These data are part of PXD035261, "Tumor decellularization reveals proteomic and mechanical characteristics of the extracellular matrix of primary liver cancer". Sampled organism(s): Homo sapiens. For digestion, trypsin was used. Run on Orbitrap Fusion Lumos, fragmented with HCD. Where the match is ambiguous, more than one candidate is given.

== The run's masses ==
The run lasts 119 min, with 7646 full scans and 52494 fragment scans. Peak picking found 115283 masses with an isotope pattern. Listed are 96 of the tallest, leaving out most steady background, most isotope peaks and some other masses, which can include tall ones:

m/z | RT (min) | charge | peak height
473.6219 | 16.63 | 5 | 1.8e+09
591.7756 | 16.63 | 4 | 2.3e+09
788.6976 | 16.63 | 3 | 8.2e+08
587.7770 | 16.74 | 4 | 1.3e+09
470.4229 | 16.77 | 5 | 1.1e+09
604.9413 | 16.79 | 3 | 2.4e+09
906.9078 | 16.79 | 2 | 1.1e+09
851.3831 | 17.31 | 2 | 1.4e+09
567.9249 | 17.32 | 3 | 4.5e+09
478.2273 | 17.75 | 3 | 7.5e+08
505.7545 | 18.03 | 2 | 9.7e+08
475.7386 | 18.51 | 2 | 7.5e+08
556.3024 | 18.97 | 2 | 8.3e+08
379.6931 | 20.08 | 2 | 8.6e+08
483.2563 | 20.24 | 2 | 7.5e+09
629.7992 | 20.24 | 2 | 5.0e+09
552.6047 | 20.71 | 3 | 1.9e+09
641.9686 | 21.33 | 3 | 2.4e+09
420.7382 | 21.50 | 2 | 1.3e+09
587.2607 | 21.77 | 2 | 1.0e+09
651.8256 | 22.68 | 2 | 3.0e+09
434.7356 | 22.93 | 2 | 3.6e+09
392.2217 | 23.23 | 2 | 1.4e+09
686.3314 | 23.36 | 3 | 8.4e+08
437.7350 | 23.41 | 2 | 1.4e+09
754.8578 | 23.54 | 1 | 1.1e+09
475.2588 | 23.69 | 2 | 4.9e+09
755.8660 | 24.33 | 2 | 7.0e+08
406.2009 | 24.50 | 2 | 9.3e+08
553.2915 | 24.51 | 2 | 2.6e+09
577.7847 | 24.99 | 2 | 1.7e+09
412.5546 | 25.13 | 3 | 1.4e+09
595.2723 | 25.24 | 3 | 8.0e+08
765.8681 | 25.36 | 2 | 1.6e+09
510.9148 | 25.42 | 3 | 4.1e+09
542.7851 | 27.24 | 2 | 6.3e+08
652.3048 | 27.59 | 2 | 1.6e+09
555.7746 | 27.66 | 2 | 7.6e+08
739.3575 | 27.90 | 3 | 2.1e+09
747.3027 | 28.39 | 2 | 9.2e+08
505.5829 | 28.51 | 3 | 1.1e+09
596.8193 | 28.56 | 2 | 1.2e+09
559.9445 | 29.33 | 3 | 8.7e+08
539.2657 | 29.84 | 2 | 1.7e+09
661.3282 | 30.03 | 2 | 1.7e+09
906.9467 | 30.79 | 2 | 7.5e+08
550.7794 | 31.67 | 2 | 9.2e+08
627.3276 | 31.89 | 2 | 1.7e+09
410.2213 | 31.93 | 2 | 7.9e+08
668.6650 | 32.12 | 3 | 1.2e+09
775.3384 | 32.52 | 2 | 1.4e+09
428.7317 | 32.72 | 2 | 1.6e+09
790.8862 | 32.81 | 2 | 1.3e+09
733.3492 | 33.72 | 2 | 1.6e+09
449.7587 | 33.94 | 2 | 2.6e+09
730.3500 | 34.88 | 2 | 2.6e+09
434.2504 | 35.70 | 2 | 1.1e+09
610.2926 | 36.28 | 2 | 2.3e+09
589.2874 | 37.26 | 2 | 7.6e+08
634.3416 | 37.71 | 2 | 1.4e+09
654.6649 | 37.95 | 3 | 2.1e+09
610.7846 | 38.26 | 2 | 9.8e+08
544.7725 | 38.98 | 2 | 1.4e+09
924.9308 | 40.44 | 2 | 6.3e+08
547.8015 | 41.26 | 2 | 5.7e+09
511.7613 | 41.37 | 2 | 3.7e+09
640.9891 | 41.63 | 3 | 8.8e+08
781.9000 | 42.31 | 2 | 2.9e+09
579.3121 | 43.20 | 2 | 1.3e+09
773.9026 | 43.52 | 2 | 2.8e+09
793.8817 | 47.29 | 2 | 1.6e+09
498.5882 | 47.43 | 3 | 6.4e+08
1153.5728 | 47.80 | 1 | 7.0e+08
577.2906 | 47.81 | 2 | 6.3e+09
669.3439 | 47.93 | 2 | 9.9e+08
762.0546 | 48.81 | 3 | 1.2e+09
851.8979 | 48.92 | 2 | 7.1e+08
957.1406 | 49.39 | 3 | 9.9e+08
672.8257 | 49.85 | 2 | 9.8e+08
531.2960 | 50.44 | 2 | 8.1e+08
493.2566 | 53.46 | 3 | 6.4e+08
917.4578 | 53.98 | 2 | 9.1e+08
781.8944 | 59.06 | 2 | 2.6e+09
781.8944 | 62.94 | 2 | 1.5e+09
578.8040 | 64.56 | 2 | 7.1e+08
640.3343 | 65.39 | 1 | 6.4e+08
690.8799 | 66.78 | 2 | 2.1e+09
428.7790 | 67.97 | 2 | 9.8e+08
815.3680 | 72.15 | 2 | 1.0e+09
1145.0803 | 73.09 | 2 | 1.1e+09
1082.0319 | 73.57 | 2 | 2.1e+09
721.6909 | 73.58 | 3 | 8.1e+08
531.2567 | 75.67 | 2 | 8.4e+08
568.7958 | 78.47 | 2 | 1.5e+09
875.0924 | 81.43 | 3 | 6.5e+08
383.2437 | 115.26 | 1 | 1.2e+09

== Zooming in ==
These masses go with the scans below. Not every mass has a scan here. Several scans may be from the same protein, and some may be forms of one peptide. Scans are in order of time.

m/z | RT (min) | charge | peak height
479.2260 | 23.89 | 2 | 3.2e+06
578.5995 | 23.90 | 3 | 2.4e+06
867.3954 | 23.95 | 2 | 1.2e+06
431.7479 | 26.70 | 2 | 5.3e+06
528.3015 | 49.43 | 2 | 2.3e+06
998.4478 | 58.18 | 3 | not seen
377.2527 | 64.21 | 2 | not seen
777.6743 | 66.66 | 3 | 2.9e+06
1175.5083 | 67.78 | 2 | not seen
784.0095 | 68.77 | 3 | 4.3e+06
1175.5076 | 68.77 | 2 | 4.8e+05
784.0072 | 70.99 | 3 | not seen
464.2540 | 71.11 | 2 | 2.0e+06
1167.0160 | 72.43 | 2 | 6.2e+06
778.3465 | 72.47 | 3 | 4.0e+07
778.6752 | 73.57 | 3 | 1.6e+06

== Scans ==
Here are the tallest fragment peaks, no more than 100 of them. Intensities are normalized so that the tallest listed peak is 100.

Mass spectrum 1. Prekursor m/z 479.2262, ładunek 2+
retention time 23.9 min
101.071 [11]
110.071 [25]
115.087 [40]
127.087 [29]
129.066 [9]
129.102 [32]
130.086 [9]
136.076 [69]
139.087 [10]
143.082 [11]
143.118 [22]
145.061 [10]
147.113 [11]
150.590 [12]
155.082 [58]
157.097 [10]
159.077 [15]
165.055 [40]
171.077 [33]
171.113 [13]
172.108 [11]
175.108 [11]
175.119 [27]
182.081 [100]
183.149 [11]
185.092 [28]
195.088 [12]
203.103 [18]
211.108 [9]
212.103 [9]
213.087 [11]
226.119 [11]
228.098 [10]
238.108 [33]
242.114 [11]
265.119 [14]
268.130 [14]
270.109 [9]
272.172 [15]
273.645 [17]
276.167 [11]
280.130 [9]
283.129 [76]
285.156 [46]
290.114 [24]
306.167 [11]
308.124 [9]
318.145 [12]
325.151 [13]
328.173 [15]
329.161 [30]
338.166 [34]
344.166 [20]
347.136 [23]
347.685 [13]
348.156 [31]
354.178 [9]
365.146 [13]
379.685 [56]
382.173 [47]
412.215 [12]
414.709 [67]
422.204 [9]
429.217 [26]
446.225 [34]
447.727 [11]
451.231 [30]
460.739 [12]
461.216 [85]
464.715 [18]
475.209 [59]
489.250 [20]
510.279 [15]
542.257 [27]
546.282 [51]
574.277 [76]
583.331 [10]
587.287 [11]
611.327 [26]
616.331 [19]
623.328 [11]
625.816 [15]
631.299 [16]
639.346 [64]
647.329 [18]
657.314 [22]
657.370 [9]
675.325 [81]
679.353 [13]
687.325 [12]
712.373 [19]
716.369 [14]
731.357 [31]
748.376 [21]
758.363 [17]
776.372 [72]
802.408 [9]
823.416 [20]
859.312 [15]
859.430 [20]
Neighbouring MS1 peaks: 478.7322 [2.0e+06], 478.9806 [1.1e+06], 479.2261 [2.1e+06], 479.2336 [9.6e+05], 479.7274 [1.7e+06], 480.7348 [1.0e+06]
Possible sequences:
#1 RGNM[Oxidation]VTTY 0.98
From: DnaJ homolog subfamily B member 9 (DNAJB9, Q9UBS3)
Peaks accounted for:
- y1+, 182.081
- y2+, 283.129
- b3+, 328.173
- b4+, 475.209
- b4++, 238.108
- b5+, 574.277
- b6+, 675.325
- b6++, 338.166
- b7+, 776.372
- y2-H2O+, 265.119
- b5-CH4SO+, 510.279
- b6-CH4SO+, 611.327
- b6-H2O+, 657.314
- b6-H2O++, 329.161
- b7-CH4SO+, 712.373
- b7-H2O+, 758.363
- b7-H2O++, 379.685
- a5+, 546.282
- a6+, 647.329
- a7+, 748.376
- imm. Y, 136.076

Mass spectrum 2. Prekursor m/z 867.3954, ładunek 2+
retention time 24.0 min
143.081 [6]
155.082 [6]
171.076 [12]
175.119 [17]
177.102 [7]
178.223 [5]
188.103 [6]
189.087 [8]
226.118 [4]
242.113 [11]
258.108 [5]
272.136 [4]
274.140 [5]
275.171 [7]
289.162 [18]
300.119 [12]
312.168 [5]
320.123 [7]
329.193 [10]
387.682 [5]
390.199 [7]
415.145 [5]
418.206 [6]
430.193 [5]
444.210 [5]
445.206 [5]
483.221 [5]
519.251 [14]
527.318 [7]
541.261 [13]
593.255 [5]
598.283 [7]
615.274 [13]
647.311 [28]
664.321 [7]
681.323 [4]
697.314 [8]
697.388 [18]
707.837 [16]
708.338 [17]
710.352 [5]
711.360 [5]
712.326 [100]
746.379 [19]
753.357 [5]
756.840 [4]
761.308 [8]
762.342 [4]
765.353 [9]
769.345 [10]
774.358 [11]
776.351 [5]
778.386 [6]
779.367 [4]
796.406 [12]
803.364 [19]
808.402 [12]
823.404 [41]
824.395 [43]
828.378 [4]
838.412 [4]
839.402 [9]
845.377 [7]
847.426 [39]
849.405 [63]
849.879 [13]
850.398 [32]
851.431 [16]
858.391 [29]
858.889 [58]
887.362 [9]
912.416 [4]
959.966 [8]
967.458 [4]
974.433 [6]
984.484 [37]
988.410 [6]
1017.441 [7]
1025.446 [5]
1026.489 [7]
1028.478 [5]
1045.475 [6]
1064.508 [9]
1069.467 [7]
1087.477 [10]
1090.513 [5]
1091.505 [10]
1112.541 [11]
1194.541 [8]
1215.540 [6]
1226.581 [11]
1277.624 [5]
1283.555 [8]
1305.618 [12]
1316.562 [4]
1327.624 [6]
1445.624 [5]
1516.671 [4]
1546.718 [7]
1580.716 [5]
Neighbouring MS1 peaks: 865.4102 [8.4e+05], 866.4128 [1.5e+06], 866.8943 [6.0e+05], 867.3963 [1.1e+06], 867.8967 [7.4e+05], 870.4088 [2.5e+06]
Possible sequences:
#1 GFDSTNQHTVQTENR 0.99
From: DnaJ homolog subfamily B member 9 (DNAJB9, Q9UBS3)
Peaks accounted for:
- y1+, 175.119
- y2+, 289.162
- y3+, 418.206
- y4+, 519.251
- y5+, 647.311
- y6+, 746.379
- y7+, 847.426
- y8+, 984.484
- y9+, 1112.541
- y10+, 1226.581
- y11+, 1327.624
- y11++, 664.321
- y12++, 707.837
- y13++, 765.353
- b3+, 320.123
- b8+, 887.362
- b9+, 988.410
- b10+, 1087.477
- b11+, 1215.540
- b13+, 1445.624
- y2-NH3+, 272.136
- y8-NH3+, 967.458
- y13-NH3++, 756.840
- b10-H2O+, 1069.467
- a2+, 177.102
- precursor-H2O++, 858.391
- y12++ M+1, 708.338
- precursor-H2O++ M+1, 858.889

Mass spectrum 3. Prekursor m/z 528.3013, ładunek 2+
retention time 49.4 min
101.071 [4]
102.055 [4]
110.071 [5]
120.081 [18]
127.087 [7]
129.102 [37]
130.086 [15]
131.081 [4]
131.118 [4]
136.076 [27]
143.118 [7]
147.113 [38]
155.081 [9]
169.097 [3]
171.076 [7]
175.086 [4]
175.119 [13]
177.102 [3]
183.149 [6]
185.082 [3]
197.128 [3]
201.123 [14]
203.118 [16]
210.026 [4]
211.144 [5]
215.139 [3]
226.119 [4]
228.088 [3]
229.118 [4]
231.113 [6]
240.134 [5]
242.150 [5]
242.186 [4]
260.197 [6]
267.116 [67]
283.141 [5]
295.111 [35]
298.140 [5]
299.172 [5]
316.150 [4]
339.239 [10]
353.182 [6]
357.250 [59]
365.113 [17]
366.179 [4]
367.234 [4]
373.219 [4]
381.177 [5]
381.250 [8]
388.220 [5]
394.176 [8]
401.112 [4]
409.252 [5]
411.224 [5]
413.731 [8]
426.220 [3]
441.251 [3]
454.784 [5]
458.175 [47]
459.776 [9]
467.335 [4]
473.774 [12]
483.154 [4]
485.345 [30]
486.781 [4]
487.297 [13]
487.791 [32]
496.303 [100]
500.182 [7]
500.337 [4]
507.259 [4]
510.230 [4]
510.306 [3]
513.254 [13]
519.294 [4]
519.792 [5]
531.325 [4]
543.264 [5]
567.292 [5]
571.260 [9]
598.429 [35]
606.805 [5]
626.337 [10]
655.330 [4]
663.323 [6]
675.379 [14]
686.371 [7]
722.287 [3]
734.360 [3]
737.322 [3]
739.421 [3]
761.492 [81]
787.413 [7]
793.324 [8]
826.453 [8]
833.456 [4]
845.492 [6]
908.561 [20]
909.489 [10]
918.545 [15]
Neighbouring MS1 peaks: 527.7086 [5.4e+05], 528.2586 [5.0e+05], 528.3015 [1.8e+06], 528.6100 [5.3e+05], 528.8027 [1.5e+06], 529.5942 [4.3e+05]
Possible sequences:
#1 M[Oxidation]FYIKPIK 0.99
From: Leukocyte cell-derived chemotaxin-2 (LECT2, O14960)
Peaks accounted for:
- y1+, 147.113
- y2+, 260.197
- y3+, 357.250
- y4+, 485.345
- y5+, 598.429
- y6+, 761.492
- y6++, 381.250
- y7+, 908.561
- y7++, 454.784
- b2+, 295.111
- b3+, 458.175
- b4+, 571.260
- b7+, 909.489
- y1-H2O+, 129.102
- y1-NH3+, 130.086
- y2-H2O+, 242.186
- y3-H2O+, 339.239
- y4-H2O+, 467.335
- b2-CH4SO+, 231.113
- b3-CH4SO+, 394.176
- b4-CH4SO+, 507.259
- b7-CH4SO+, 845.492
- a2+, 267.116
- a4+, 543.264
- precursor-CH4SO++, 496.303
- precursor-H2O++, 519.294
- precursor-NH3++, 519.792
- internal-PI-CO, 183.149
- internal-PI, 211.144
- imm. F, 120.081
- imm. Y, 136.076

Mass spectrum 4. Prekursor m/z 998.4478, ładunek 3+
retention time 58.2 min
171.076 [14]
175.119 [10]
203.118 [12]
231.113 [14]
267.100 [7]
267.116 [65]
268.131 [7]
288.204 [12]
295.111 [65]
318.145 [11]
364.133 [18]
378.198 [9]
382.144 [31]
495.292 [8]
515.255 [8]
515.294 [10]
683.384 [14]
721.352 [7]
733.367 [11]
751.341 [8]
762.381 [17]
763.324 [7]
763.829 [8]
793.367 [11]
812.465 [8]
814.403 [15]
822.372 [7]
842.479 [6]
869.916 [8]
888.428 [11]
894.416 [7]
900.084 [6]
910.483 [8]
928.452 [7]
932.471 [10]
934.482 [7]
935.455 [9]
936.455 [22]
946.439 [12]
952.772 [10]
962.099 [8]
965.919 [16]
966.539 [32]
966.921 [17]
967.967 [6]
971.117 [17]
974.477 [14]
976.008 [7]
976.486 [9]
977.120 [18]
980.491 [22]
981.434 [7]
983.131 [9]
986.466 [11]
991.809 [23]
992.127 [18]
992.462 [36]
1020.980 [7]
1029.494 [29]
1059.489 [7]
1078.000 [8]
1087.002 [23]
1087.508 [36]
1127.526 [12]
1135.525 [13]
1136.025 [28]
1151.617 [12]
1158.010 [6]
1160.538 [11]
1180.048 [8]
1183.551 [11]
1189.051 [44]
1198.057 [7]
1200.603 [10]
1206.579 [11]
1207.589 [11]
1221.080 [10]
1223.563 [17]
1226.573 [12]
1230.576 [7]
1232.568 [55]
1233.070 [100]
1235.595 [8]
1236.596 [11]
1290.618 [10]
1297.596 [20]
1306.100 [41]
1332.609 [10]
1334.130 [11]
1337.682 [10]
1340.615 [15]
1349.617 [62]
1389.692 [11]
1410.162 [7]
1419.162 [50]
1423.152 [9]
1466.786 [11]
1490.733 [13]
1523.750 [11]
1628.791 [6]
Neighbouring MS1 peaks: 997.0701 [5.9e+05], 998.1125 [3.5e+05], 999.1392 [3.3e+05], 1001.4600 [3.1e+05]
Possible sequences:
#1 M[Oxidation]FSFSGFDSTNQHTVQTENRFHGSSK as its M+1 isotope 0.99
From: DnaJ homolog subfamily B member 9 (DNAJB9, Q9UBS3)
Peaks accounted for:
- y4+, 378.198
- y5+, 515.255
- y8+, 932.471
- y11+, 1290.618
- y12+, 1389.692
- y13+, 1490.733
- y14++, 814.403
- y16++, 935.455
- y18++, 1029.494
- y19++, 1087.002
- y20++, 1160.538
- y21++, 1189.051
- y22++, 1232.568
- y23++, 1306.100
- y24++, 1349.617
- y24+++, 900.084
- y25++, 1423.152
- b2+, 295.111
- b3+, 382.144
- y15-NH3++, 869.916
- y18-NH3++, 1020.980
- y19-H2O++, 1078.000
- y21-H2O++, 1180.048
- y22-H2O++, 1223.563
- y23-NH3++, 1297.596
- y24-H2O++, 1340.615
- b2-CH4SO+, 231.113
- b3-CH4SO+, 318.145
- b3-H2O+, 364.133
- a2+, 267.116
- y19++ M+1, 1087.508
- y22++ M+1, 1233.070

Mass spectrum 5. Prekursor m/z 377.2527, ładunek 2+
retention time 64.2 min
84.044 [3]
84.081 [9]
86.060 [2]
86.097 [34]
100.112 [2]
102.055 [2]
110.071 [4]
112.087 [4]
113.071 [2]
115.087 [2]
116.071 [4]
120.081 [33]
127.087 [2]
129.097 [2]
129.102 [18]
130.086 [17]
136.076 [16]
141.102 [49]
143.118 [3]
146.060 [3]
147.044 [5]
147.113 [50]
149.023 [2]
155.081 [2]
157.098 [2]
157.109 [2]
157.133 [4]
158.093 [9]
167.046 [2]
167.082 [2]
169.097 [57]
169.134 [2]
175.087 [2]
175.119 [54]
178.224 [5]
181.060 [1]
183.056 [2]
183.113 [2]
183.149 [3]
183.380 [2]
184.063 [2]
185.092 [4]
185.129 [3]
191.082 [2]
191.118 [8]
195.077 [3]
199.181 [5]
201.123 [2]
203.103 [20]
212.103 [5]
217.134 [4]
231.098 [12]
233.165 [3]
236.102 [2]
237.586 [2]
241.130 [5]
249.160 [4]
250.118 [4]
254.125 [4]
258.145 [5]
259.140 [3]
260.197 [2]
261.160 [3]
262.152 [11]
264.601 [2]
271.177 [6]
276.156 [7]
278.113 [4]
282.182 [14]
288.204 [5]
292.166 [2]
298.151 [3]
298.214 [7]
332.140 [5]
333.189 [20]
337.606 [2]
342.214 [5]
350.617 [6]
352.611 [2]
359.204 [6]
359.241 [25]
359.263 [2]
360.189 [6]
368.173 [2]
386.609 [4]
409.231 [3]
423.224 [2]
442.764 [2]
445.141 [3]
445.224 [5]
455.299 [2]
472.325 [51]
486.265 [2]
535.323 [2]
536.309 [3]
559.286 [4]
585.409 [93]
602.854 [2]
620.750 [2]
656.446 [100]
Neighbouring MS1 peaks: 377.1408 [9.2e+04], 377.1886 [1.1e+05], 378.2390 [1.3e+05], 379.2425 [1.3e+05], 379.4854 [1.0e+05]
Possible sequences:
#1 PALIALR 0.99
From: Aldo-keto reductase family 1 member C1 (AKR1C1, Q04828) (or a close relative)
Peaks accounted for:
- y1+, 175.119
- y2+, 288.204
- y3+, 359.241
- y4+, 472.325
- y5+, 585.409
- y6+, 656.446
- b2+, 169.097
- b3+, 282.182
- y1-H2O+, 157.109
- y1-NH3+, 158.093
- y2-NH3+, 271.177
- y3-NH3+, 342.214
- y4-NH3+, 455.299
- a2+, 141.102
- internal-AL-CO, 157.133
- internal-AL, 185.129
- internal-ALI, 298.214
- imm. L/I, 86.097
- imm. R-NH3, 112.087

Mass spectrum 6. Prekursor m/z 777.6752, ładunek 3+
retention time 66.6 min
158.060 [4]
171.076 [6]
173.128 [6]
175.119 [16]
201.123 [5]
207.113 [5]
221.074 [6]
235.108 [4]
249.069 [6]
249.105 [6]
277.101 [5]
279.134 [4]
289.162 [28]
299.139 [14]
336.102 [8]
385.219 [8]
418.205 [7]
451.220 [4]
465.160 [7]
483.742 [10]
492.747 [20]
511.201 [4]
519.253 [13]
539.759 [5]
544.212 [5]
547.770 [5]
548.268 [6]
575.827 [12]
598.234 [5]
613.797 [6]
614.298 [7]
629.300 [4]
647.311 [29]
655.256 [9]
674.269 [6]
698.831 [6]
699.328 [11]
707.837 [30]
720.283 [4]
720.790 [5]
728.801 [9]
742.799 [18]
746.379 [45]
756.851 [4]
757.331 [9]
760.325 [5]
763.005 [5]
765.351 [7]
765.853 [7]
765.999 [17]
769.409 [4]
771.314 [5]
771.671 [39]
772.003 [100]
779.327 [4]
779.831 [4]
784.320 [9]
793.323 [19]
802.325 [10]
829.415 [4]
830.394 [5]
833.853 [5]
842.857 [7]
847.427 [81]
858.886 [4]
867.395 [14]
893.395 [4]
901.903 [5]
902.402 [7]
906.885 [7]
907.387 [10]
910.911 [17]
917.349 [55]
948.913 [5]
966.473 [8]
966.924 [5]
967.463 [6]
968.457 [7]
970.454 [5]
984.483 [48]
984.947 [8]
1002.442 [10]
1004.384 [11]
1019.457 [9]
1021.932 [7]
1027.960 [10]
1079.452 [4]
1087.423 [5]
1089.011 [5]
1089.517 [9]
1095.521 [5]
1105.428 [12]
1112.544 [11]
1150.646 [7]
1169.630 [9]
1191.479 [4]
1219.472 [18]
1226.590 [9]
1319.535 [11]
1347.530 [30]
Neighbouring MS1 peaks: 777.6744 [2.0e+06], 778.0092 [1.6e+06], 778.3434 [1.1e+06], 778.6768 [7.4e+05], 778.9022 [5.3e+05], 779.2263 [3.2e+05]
Possible sequences:
#1 M[Oxidation]FS[Dehydrated]FSGFDSTNQHTVQTENR 0.35
#2 M[Oxidation]FSFS[Dehydrated]GFDSTNQHTVQTENR 0.10
From: DnaJ homolog subfamily B member 9 (DNAJB9, Q9UBS3), if the peptide is right
Peaks accounted for, assuming the first:
- y1+, 175.119
- y2+, 289.162
- y3+, 418.205
- y4+, 519.253
- y5+, 647.311
- y6+, 746.379
- y7+, 847.427
- y8+, 984.483
- y8++, 492.747
- y9+, 1112.544
- y10+, 1226.590
- y10++, 613.797
- y12++, 707.837
- y13++, 765.351
- y15++, 867.395
- y16++, 910.911
- b4+, 511.201
- b5+, 598.234
- b6+, 655.256
- b7+, 802.325
- b8+, 917.349
- b9+, 1004.384
- b10+, 1105.428
- b11+, 1219.472
- b12+, 1347.530
- b13++, 742.799
- b14++, 793.323
- b15++, 842.857
- b16++, 906.885
- b18++, 1021.932
- y5-H2O+, 629.300
- y7-H2O+, 829.415
- y7-NH3+, 830.394
- y8-H2O+, 966.473
- y8-NH3+, 967.463
- y8-H2O++, 483.742
- y9-NH3+, 1095.521
- y9-H2O++, 547.770
- y9-NH3++, 548.268
- y12-H2O++, 698.831
- y12-NH3++, 699.328
- y15-NH3++, 858.886
- y16-H2O++, 901.903
- y16-NH3++, 902.402
- b2-H2O+, 277.101
- b7-H2O+, 784.320
- b10-H2O+, 1087.423
- b15-H2O++, 833.853
- a11+, 1191.479
- a12+, 1319.535
- precursor-H2O+++, 771.671
- precursor-NH3+++, 772.003
- internal-TV-CO, 173.128
- internal-TV, 201.123
- internal-FS-CO, 207.113
- internal-FS, 235.108
- y10++ M+1, 614.298
- y13++ M+1, 765.853
- b16++ M+1, 907.387
- y8-NH3+ M+1, 968.457

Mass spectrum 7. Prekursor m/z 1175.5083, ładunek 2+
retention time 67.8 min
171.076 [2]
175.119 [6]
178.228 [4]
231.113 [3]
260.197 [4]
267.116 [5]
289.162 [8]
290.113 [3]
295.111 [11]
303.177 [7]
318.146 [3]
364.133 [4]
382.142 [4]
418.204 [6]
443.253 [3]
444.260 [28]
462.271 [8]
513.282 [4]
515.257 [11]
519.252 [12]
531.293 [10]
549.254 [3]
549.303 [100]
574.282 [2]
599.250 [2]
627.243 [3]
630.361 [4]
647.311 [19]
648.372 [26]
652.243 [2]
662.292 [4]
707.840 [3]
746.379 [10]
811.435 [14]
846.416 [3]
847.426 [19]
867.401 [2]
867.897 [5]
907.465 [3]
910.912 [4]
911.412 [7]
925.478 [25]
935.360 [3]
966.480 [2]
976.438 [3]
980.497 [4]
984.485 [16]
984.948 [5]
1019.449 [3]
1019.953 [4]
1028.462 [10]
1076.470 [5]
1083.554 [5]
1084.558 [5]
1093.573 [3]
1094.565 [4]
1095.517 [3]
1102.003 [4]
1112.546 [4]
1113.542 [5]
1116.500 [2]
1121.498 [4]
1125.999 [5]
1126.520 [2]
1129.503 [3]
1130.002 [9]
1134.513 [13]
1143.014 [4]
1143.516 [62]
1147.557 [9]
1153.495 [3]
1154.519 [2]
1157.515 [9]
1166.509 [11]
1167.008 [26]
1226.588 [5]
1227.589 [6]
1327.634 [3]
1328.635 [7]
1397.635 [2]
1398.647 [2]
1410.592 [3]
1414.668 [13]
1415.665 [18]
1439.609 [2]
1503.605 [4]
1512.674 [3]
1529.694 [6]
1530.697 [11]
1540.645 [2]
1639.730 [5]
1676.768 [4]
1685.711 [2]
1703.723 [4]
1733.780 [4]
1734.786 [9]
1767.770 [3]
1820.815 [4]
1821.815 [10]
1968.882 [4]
Compared with scan 2, this peptide measures about 616.23 Da heavier. Recurring here: that scan's y2+, y3+, y4+, y5+, y6+, y7+, y8+ and y9+. Shifted by that mass: scan 2's b8+ to 1503.605 (b13+ here), b10+ to 1703.723 (b15+ here).
Possible sequences:
#1 M[Oxidation]FSFSGFDSTN[Deamidated]QHTVQTENR 0.60
#2 M[Oxidation]FSFSGFDSTNQ[Deamidated]HTVQTENR 0.35
From: DnaJ homolog subfamily B member 9 (DNAJB9, Q9UBS3)
Peaks accounted for, assuming the first:
- y1+, 175.119
- y2+, 289.162
- y3+, 418.204
- y4+, 519.252
- y5+, 647.311
- y6+, 746.379
- y7+, 847.426
- y8+, 984.485
- y9+, 1112.546
- y10+, 1227.589
- y11+, 1328.635
- y12+, 1415.665
- y13+, 1530.697
- y15+, 1734.786
- y15++, 867.897
- y16+, 1821.815
- y16++, 911.412
- y17+, 1968.882
- y17++, 984.948
- y18++, 1028.462
- y19++, 1102.003
- b2+, 295.111
- b3+, 382.142
- b8+, 935.360
- b13+, 1503.605
- b15+, 1703.723
- y8-H2O+, 966.480
- y9-NH3+, 1095.517
- y12-H2O+, 1397.635
- y12-NH3+, 1398.647
- y13-H2O+, 1512.674
- y17-NH3++, 976.438
- y18-H2O++, 1019.449
- y18-NH3++, 1019.953
- b2-CH4SO+, 231.113
- b3-CH4SO+, 318.146
- b3-H2O+, 364.133
- b14-CH4SO+, 1540.645
- b15-H2O+, 1685.711
- b16-CH4SO+, 1767.770
- a2+, 267.116
- precursor-CH4SO++, 1143.516
- precursor-H2O++, 1166.509
- precursor-NH3++, 1167.008
- y9+ M+1, 1113.542

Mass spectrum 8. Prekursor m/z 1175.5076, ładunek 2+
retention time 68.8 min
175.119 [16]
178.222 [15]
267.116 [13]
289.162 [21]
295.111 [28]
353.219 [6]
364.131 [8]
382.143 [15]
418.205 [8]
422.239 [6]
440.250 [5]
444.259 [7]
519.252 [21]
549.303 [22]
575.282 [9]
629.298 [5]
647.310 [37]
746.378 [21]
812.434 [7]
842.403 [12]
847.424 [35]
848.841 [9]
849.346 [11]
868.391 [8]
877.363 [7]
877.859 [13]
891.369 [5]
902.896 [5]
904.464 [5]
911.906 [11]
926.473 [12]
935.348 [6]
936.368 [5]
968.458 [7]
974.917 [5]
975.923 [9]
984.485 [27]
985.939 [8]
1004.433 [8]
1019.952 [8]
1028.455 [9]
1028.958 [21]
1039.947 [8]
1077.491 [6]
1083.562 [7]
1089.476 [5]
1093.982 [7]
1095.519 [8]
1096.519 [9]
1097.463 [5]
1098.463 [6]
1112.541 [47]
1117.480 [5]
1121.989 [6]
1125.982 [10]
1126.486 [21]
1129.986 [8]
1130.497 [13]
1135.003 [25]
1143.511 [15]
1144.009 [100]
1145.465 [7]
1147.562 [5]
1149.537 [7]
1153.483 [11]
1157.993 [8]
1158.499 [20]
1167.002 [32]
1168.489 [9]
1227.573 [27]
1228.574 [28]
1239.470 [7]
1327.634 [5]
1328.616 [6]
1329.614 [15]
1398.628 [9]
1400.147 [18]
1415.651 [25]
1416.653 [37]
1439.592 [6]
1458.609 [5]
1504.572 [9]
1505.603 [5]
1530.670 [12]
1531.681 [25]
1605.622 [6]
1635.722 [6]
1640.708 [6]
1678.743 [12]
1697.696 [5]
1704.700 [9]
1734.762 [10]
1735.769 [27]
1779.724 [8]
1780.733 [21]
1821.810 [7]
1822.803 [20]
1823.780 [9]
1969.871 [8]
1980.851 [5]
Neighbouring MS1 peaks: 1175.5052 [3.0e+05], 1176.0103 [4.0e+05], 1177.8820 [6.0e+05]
Against scan 2, this peptide measures about 616.22 Da heavier. The peaks in common include that scan's y2+, y3+, y4+, y5+, y6+, y7+, y8+ and y9+.
Possible sequences:
#1 M[Oxidation]FSFSGFDSTN[Deamidated]QHTVQTENR 0.98
From: DnaJ homolog subfamily B member 9 (DNAJB9, Q9UBS3)
Peaks accounted for:
- y1+, 175.119
- y2+, 289.162
- y3+, 418.205
- y4+, 519.252
- y5+, 647.310
- y6+, 746.378
- y7+, 847.424
- y8+, 984.485
- y9+, 1112.541
- y10+, 1227.573
- y11+, 1328.616
- y12+, 1415.651
- y13+, 1530.670
- y15+, 1734.762
- y16+, 1821.810
- y18++, 1028.455
- b2+, 295.111
- b3+, 382.143
- y5-H2O+, 629.298
- y9-NH3+, 1095.519
- y12-NH3+, 1398.628
- y16-NH3++, 902.896
- y17-H2O++, 975.923
- b3-H2O+, 364.131
- b13-CH4SO+, 1439.592
- a2+, 267.116
- precursor-CH4SO++, 1143.511
- precursor-NH3++, 1167.002
- y18++ M+1, 1028.958
- y9-NH3+ M+1, 1096.519
- y10+ M+1, 1228.574
- y12+ M+1, 1416.653

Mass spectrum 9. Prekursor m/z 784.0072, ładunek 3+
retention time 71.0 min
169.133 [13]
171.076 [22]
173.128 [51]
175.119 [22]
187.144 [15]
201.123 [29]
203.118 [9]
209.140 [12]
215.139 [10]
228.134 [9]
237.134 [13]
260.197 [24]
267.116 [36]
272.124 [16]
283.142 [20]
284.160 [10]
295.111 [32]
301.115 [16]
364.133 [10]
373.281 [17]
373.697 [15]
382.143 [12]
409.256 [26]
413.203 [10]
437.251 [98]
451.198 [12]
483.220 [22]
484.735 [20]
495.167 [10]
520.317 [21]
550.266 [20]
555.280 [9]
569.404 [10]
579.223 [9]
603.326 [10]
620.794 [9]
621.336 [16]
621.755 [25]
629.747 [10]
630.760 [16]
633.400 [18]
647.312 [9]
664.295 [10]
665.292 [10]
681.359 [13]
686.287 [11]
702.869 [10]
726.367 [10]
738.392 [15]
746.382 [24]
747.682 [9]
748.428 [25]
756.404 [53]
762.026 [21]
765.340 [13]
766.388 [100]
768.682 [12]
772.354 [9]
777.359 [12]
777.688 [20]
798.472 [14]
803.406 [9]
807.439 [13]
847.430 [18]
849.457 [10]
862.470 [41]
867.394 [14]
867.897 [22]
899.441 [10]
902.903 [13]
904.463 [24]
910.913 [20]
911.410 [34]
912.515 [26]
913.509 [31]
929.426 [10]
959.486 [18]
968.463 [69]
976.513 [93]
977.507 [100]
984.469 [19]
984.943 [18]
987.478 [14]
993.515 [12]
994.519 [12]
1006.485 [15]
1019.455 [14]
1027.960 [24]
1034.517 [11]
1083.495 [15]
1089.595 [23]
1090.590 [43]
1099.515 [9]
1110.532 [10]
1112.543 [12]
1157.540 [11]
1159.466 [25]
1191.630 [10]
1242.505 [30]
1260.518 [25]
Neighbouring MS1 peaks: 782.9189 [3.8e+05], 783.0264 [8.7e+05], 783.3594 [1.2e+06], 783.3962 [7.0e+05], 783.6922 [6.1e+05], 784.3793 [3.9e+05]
Same neutral mass as scan 8, at another charge, but 2 min later. Recurring here: scan 8's b2+, b3+, y1+, y5+, y6+, y7+ and y9+.
Possible sequences:
#1 M[Oxidation]FSFSGFDSTN[Deamidated]QHTVQTENR 0.60
#2 M[Oxidation]FSFSGFDSTNQHTVQTENR as its M+1 isotope 0.05
From: DnaJ homolog subfamily B member 9 (DNAJB9, Q9UBS3), if the peptide is right
Peaks accounted for, assuming the first:
- y1+, 175.119
- y5+, 647.312
- y6+, 746.382
- y6++, 373.697
- y7+, 847.430
- y9+, 1112.543
- y15++, 867.897
- y16++, 911.410
- y17++, 984.943
- b2+, 295.111
- b3+, 382.143
- y16-NH3++, 902.903
- y18-H2O++, 1019.455
- b3-H2O+, 364.133
- a2+, 267.116

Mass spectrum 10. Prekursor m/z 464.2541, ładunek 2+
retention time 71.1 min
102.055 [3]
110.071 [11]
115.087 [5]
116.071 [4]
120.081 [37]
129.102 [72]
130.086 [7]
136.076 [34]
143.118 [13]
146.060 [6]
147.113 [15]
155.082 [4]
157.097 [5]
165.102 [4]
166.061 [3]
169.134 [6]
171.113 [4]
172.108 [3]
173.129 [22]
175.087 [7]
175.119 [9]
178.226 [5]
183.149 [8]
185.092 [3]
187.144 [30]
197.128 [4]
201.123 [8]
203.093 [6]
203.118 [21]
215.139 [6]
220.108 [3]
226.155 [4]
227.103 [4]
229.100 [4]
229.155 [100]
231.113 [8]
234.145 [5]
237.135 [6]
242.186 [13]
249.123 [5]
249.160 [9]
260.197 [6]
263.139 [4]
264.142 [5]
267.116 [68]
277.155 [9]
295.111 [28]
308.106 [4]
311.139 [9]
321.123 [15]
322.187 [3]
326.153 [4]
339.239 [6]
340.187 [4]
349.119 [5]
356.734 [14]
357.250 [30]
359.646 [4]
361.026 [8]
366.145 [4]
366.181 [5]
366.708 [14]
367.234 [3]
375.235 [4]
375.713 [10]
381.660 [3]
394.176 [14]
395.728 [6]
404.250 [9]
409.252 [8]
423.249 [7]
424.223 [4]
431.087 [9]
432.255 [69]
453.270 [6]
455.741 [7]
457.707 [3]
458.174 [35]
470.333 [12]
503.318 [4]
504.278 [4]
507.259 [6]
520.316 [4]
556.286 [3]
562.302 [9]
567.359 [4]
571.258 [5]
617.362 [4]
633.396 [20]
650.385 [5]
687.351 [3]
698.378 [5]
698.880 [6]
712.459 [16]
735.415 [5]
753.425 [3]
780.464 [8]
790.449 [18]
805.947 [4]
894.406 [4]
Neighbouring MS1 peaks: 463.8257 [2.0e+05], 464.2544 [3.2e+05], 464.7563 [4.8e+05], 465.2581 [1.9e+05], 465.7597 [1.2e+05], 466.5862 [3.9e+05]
Against scan 3, this peptide measures about 128.09 Da lighter. The peaks in common include scan 3's b2+, b3+ and b4+. Moved by the same mass: scan 3's y3+ to 229.155 (y2+ here), y4+ to 357.250 (y3+ here), y5+ to 470.333 (y4+ here), y6+ to 633.396 (y5+ here), y7+ to 780.464 (y6+ here).
Possible sequences:
#1 M[Oxidation]FYIKPI 0.98
From: Leukocyte cell-derived chemotaxin-2 (LECT2, O14960)
Peaks accounted for:
- y2+, 229.155
- y3+, 357.250
- y4+, 470.333
- y5+, 633.396
- y6+, 780.464
- b2+, 295.111
- b3+, 458.174
- b4+, 571.258
- y3-H2O+, 339.239
- b2-CH4SO+, 231.113
- b3-CH4SO+, 394.176
- b4-CH4SO+, 507.259
- a2+, 267.116
- precursor-CH4SO++, 432.255
- precursor-NH3++, 455.741
- internal-FYI, 424.223
- imm. F, 120.081
- imm. Y, 136.076

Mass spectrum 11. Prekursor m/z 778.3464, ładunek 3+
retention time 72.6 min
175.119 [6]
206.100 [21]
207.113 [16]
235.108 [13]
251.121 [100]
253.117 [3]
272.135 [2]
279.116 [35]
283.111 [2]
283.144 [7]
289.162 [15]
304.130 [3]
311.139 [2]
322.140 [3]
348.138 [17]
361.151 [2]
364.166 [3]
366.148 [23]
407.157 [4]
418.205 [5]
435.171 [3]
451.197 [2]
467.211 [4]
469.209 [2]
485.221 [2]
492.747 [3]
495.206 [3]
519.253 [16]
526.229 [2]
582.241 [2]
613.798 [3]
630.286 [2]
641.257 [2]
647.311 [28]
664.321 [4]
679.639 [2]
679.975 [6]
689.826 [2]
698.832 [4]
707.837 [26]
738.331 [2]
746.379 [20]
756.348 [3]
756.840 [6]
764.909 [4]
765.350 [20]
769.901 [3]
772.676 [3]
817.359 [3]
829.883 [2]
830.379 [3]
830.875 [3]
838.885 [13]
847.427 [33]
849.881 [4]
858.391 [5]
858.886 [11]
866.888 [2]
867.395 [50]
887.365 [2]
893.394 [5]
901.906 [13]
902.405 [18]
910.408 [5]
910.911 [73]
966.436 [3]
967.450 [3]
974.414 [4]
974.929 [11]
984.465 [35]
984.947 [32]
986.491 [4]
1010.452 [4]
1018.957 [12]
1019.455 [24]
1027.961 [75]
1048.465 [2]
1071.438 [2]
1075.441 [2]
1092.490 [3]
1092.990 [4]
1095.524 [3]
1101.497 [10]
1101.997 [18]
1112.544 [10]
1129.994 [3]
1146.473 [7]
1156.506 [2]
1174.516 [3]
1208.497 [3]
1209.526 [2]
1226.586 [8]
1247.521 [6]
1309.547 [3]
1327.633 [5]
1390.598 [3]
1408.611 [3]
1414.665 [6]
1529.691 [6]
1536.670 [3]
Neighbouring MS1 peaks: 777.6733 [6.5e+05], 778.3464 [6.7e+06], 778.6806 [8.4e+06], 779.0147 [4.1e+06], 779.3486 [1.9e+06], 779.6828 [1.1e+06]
Against scan 2, this peptide measures about 599.24 Da heavier. Recurring here: scan 2's y6+, y7+, y9+, y10+, y11+, y11++, y12++ and y13++.
Possible sequences:
#1 MFSFSGFDSTNQHTVQTENR 0.99
From: DnaJ homolog subfamily B member 9 (DNAJB9, Q9UBS3)
Peaks accounted for:
- y1+, 175.119
- y2+, 289.162
- y3+, 418.205
- y4+, 519.253
- y5+, 647.311
- y6+, 746.379
- y7+, 847.427
- y8++, 492.747
- y9+, 1112.544
- y10+, 1226.586
- y10++, 613.798
- y11+, 1327.633
- y11++, 664.321
- y12+, 1414.665
- y12++, 707.837
- y13+, 1529.691
- y13++, 765.350
- y14++, 838.885
- y15++, 867.395
- y16++, 910.911
- y18++, 1027.961
- y19++, 1101.497
- b2+, 279.116
- b3+, 366.148
- y2-NH3+, 272.135
- y5-NH3+, 630.286
- y9-NH3+, 1095.524
- y12-H2O++, 698.832
- y13-H2O++, 756.348
- y13-NH3++, 756.840
- y14-H2O++, 829.883
- y14-NH3++, 830.379
- y15-H2O++, 858.391
- y15-NH3++, 858.886
- y16-H2O++, 901.906
- y16-NH3++, 902.405
- y18-H2O++, 1018.957
- y18-NH3++, 1019.455
- y19-H2O++, 1092.490
- y19-NH3++, 1092.990
- b3-H2O+, 348.138
- b4-H2O+, 495.206
- b5-H2O+, 582.241
- b19-NH3++, 1071.438
- a2+, 251.121
- precursor-NH3+++, 772.676
- internal-FS-CO, 207.113
- internal-FS, 235.108
- internal-SFS-H2O, 304.130
- internal-SFS, 322.140
- internal-SGFD, 407.157
- internal-FSFS, 469.209
- y14-NH3++ M+1, 830.875
- y19++ M+1, 1101.997

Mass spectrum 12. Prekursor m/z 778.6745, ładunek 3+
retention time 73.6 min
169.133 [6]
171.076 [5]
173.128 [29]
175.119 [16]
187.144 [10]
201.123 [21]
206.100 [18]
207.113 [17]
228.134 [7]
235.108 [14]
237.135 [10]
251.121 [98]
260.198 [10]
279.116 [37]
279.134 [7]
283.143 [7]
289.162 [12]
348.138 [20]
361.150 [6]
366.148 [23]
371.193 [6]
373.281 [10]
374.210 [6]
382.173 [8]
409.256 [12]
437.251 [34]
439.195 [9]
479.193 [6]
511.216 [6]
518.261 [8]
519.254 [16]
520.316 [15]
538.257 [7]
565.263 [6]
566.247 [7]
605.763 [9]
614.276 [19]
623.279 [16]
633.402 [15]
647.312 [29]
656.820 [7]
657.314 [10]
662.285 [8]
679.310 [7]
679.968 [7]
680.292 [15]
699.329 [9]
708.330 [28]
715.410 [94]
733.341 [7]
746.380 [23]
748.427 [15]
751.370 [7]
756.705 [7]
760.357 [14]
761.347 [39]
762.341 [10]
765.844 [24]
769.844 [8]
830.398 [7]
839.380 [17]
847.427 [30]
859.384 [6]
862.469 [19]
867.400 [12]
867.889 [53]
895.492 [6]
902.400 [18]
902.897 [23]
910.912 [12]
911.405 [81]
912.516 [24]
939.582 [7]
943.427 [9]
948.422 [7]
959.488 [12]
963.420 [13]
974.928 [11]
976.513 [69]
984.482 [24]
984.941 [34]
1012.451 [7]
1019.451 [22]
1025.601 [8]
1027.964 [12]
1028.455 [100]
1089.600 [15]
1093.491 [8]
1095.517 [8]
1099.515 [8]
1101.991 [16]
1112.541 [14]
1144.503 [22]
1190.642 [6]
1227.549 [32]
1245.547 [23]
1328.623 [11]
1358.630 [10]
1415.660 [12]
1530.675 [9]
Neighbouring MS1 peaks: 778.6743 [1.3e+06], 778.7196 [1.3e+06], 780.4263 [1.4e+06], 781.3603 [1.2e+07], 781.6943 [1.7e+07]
Against scan 11, the neutral mass is about 0.98 Da heavier. Shared peaks include scan 11's b3+, y1+, y2+, y4+, y5+, y6+, y7+ and y9+. Shifted by that mass, divided by the ion's charge: that scan's y11+ to 1328.623, y12+ to 1415.660, y12++ to 708.330, y13+ to 1530.675, y13++ to 765.844.
Possible sequences:
#1 MFSFSGFDSTN[Deamidated]QHTVQTENR 0.90
From: DnaJ homolog subfamily B member 9 (DNAJB9, Q9UBS3)
Peaks accounted for:
- y1+, 175.119
- y2+, 289.162
- y4+, 519.254
- y5+, 647.312
- y6+, 746.380
- y7+, 847.427
- y8+, 984.482
- y9+, 1112.541
- y11+, 1328.623
- y12+, 1415.660
- y12++, 708.330
- y13+, 1530.675
- y13++, 765.844
- y14++, 839.380
- y15++, 867.889
- y16++, 911.405
- y17++, 984.941
- y18++, 1028.455
- y19++, 1101.991
- b2+, 279.116
- b3+, 366.148
- y7-NH3+, 830.398
- y9-NH3+, 1095.517
- y12-H2O++, 699.329
- y15-NH3++, 859.384
- y16-H2O++, 902.400
- y16-NH3++, 902.897
- y18-H2O++, 1019.451
- b3-H2O+, 348.138
- a2+, 251.121
- internal-TV-CO, 173.128
- internal-TV, 201.123
- internal-FS-CO, 207.113
- internal-VQ, 228.134
- internal-FS, 235.108
- internal-FSGF, 439.195

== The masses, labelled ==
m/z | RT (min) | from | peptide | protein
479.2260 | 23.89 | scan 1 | RGNM[Oxidation]VTTY | DNAJB9
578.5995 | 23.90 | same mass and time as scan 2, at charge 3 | GFDSTNQHTVQTENR | DNAJB9
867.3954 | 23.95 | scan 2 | GFDSTNQHTVQTENR | DNAJB9
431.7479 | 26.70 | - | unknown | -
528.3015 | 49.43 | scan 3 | M[Oxidation]FYIKPIK | LECT2
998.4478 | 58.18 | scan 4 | M[Oxidation]FSFSGFDSTNQHTVQTENRFHGSSK as its M+1 isotope | DNAJB9
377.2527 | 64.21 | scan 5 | PALIALR | AKR1C1 (or a close relative)
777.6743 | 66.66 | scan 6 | M[Oxidation]FS[Dehydrated]FSGFDSTNQHTVQTENR (only a guess) | DNAJB9, if the peptide is right
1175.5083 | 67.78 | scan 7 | M[Oxidation]FSFSGFDSTN[Deamidated]QHTVQTENR (site uncertain) | DNAJB9
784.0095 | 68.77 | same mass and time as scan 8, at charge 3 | M[Oxidation]FSFSGFDSTN[Deamidated]QHTVQTENR | DNAJB9
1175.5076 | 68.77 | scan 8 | M[Oxidation]FSFSGFDSTN[Deamidated]QHTVQTENR | DNAJB9
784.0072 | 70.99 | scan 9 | M[Oxidation]FSFSGFDSTN[Deamidated]QHTVQTENR (uncertain) | DNAJB9, if the peptide is right
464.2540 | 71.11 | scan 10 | M[Oxidation]FYIKPI | LECT2
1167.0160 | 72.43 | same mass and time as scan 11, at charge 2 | MFSFSGFDSTNQHTVQTENR | DNAJB9
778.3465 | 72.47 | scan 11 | MFSFSGFDSTNQHTVQTENR | DNAJB9
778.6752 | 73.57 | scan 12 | MFSFSGFDSTN[Deamidated]QHTVQTENR | DNAJB9

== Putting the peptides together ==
- Scans 1, 2, 4, 7, 8, 11 and 12: 4 peptides of DnaJ homolog subfamily B member 9 (DNAJB9, Q9UBS3). These scans cover residues 176-201 and 210-217 of its 223 residues. Scans 6 and 9 may belong here too.
- Scans 3 and 10: 2 peptides of Leukocyte cell-derived chemotaxin-2 (LECT2, O14960). These scans cover residues 102-109 of its 151 residues.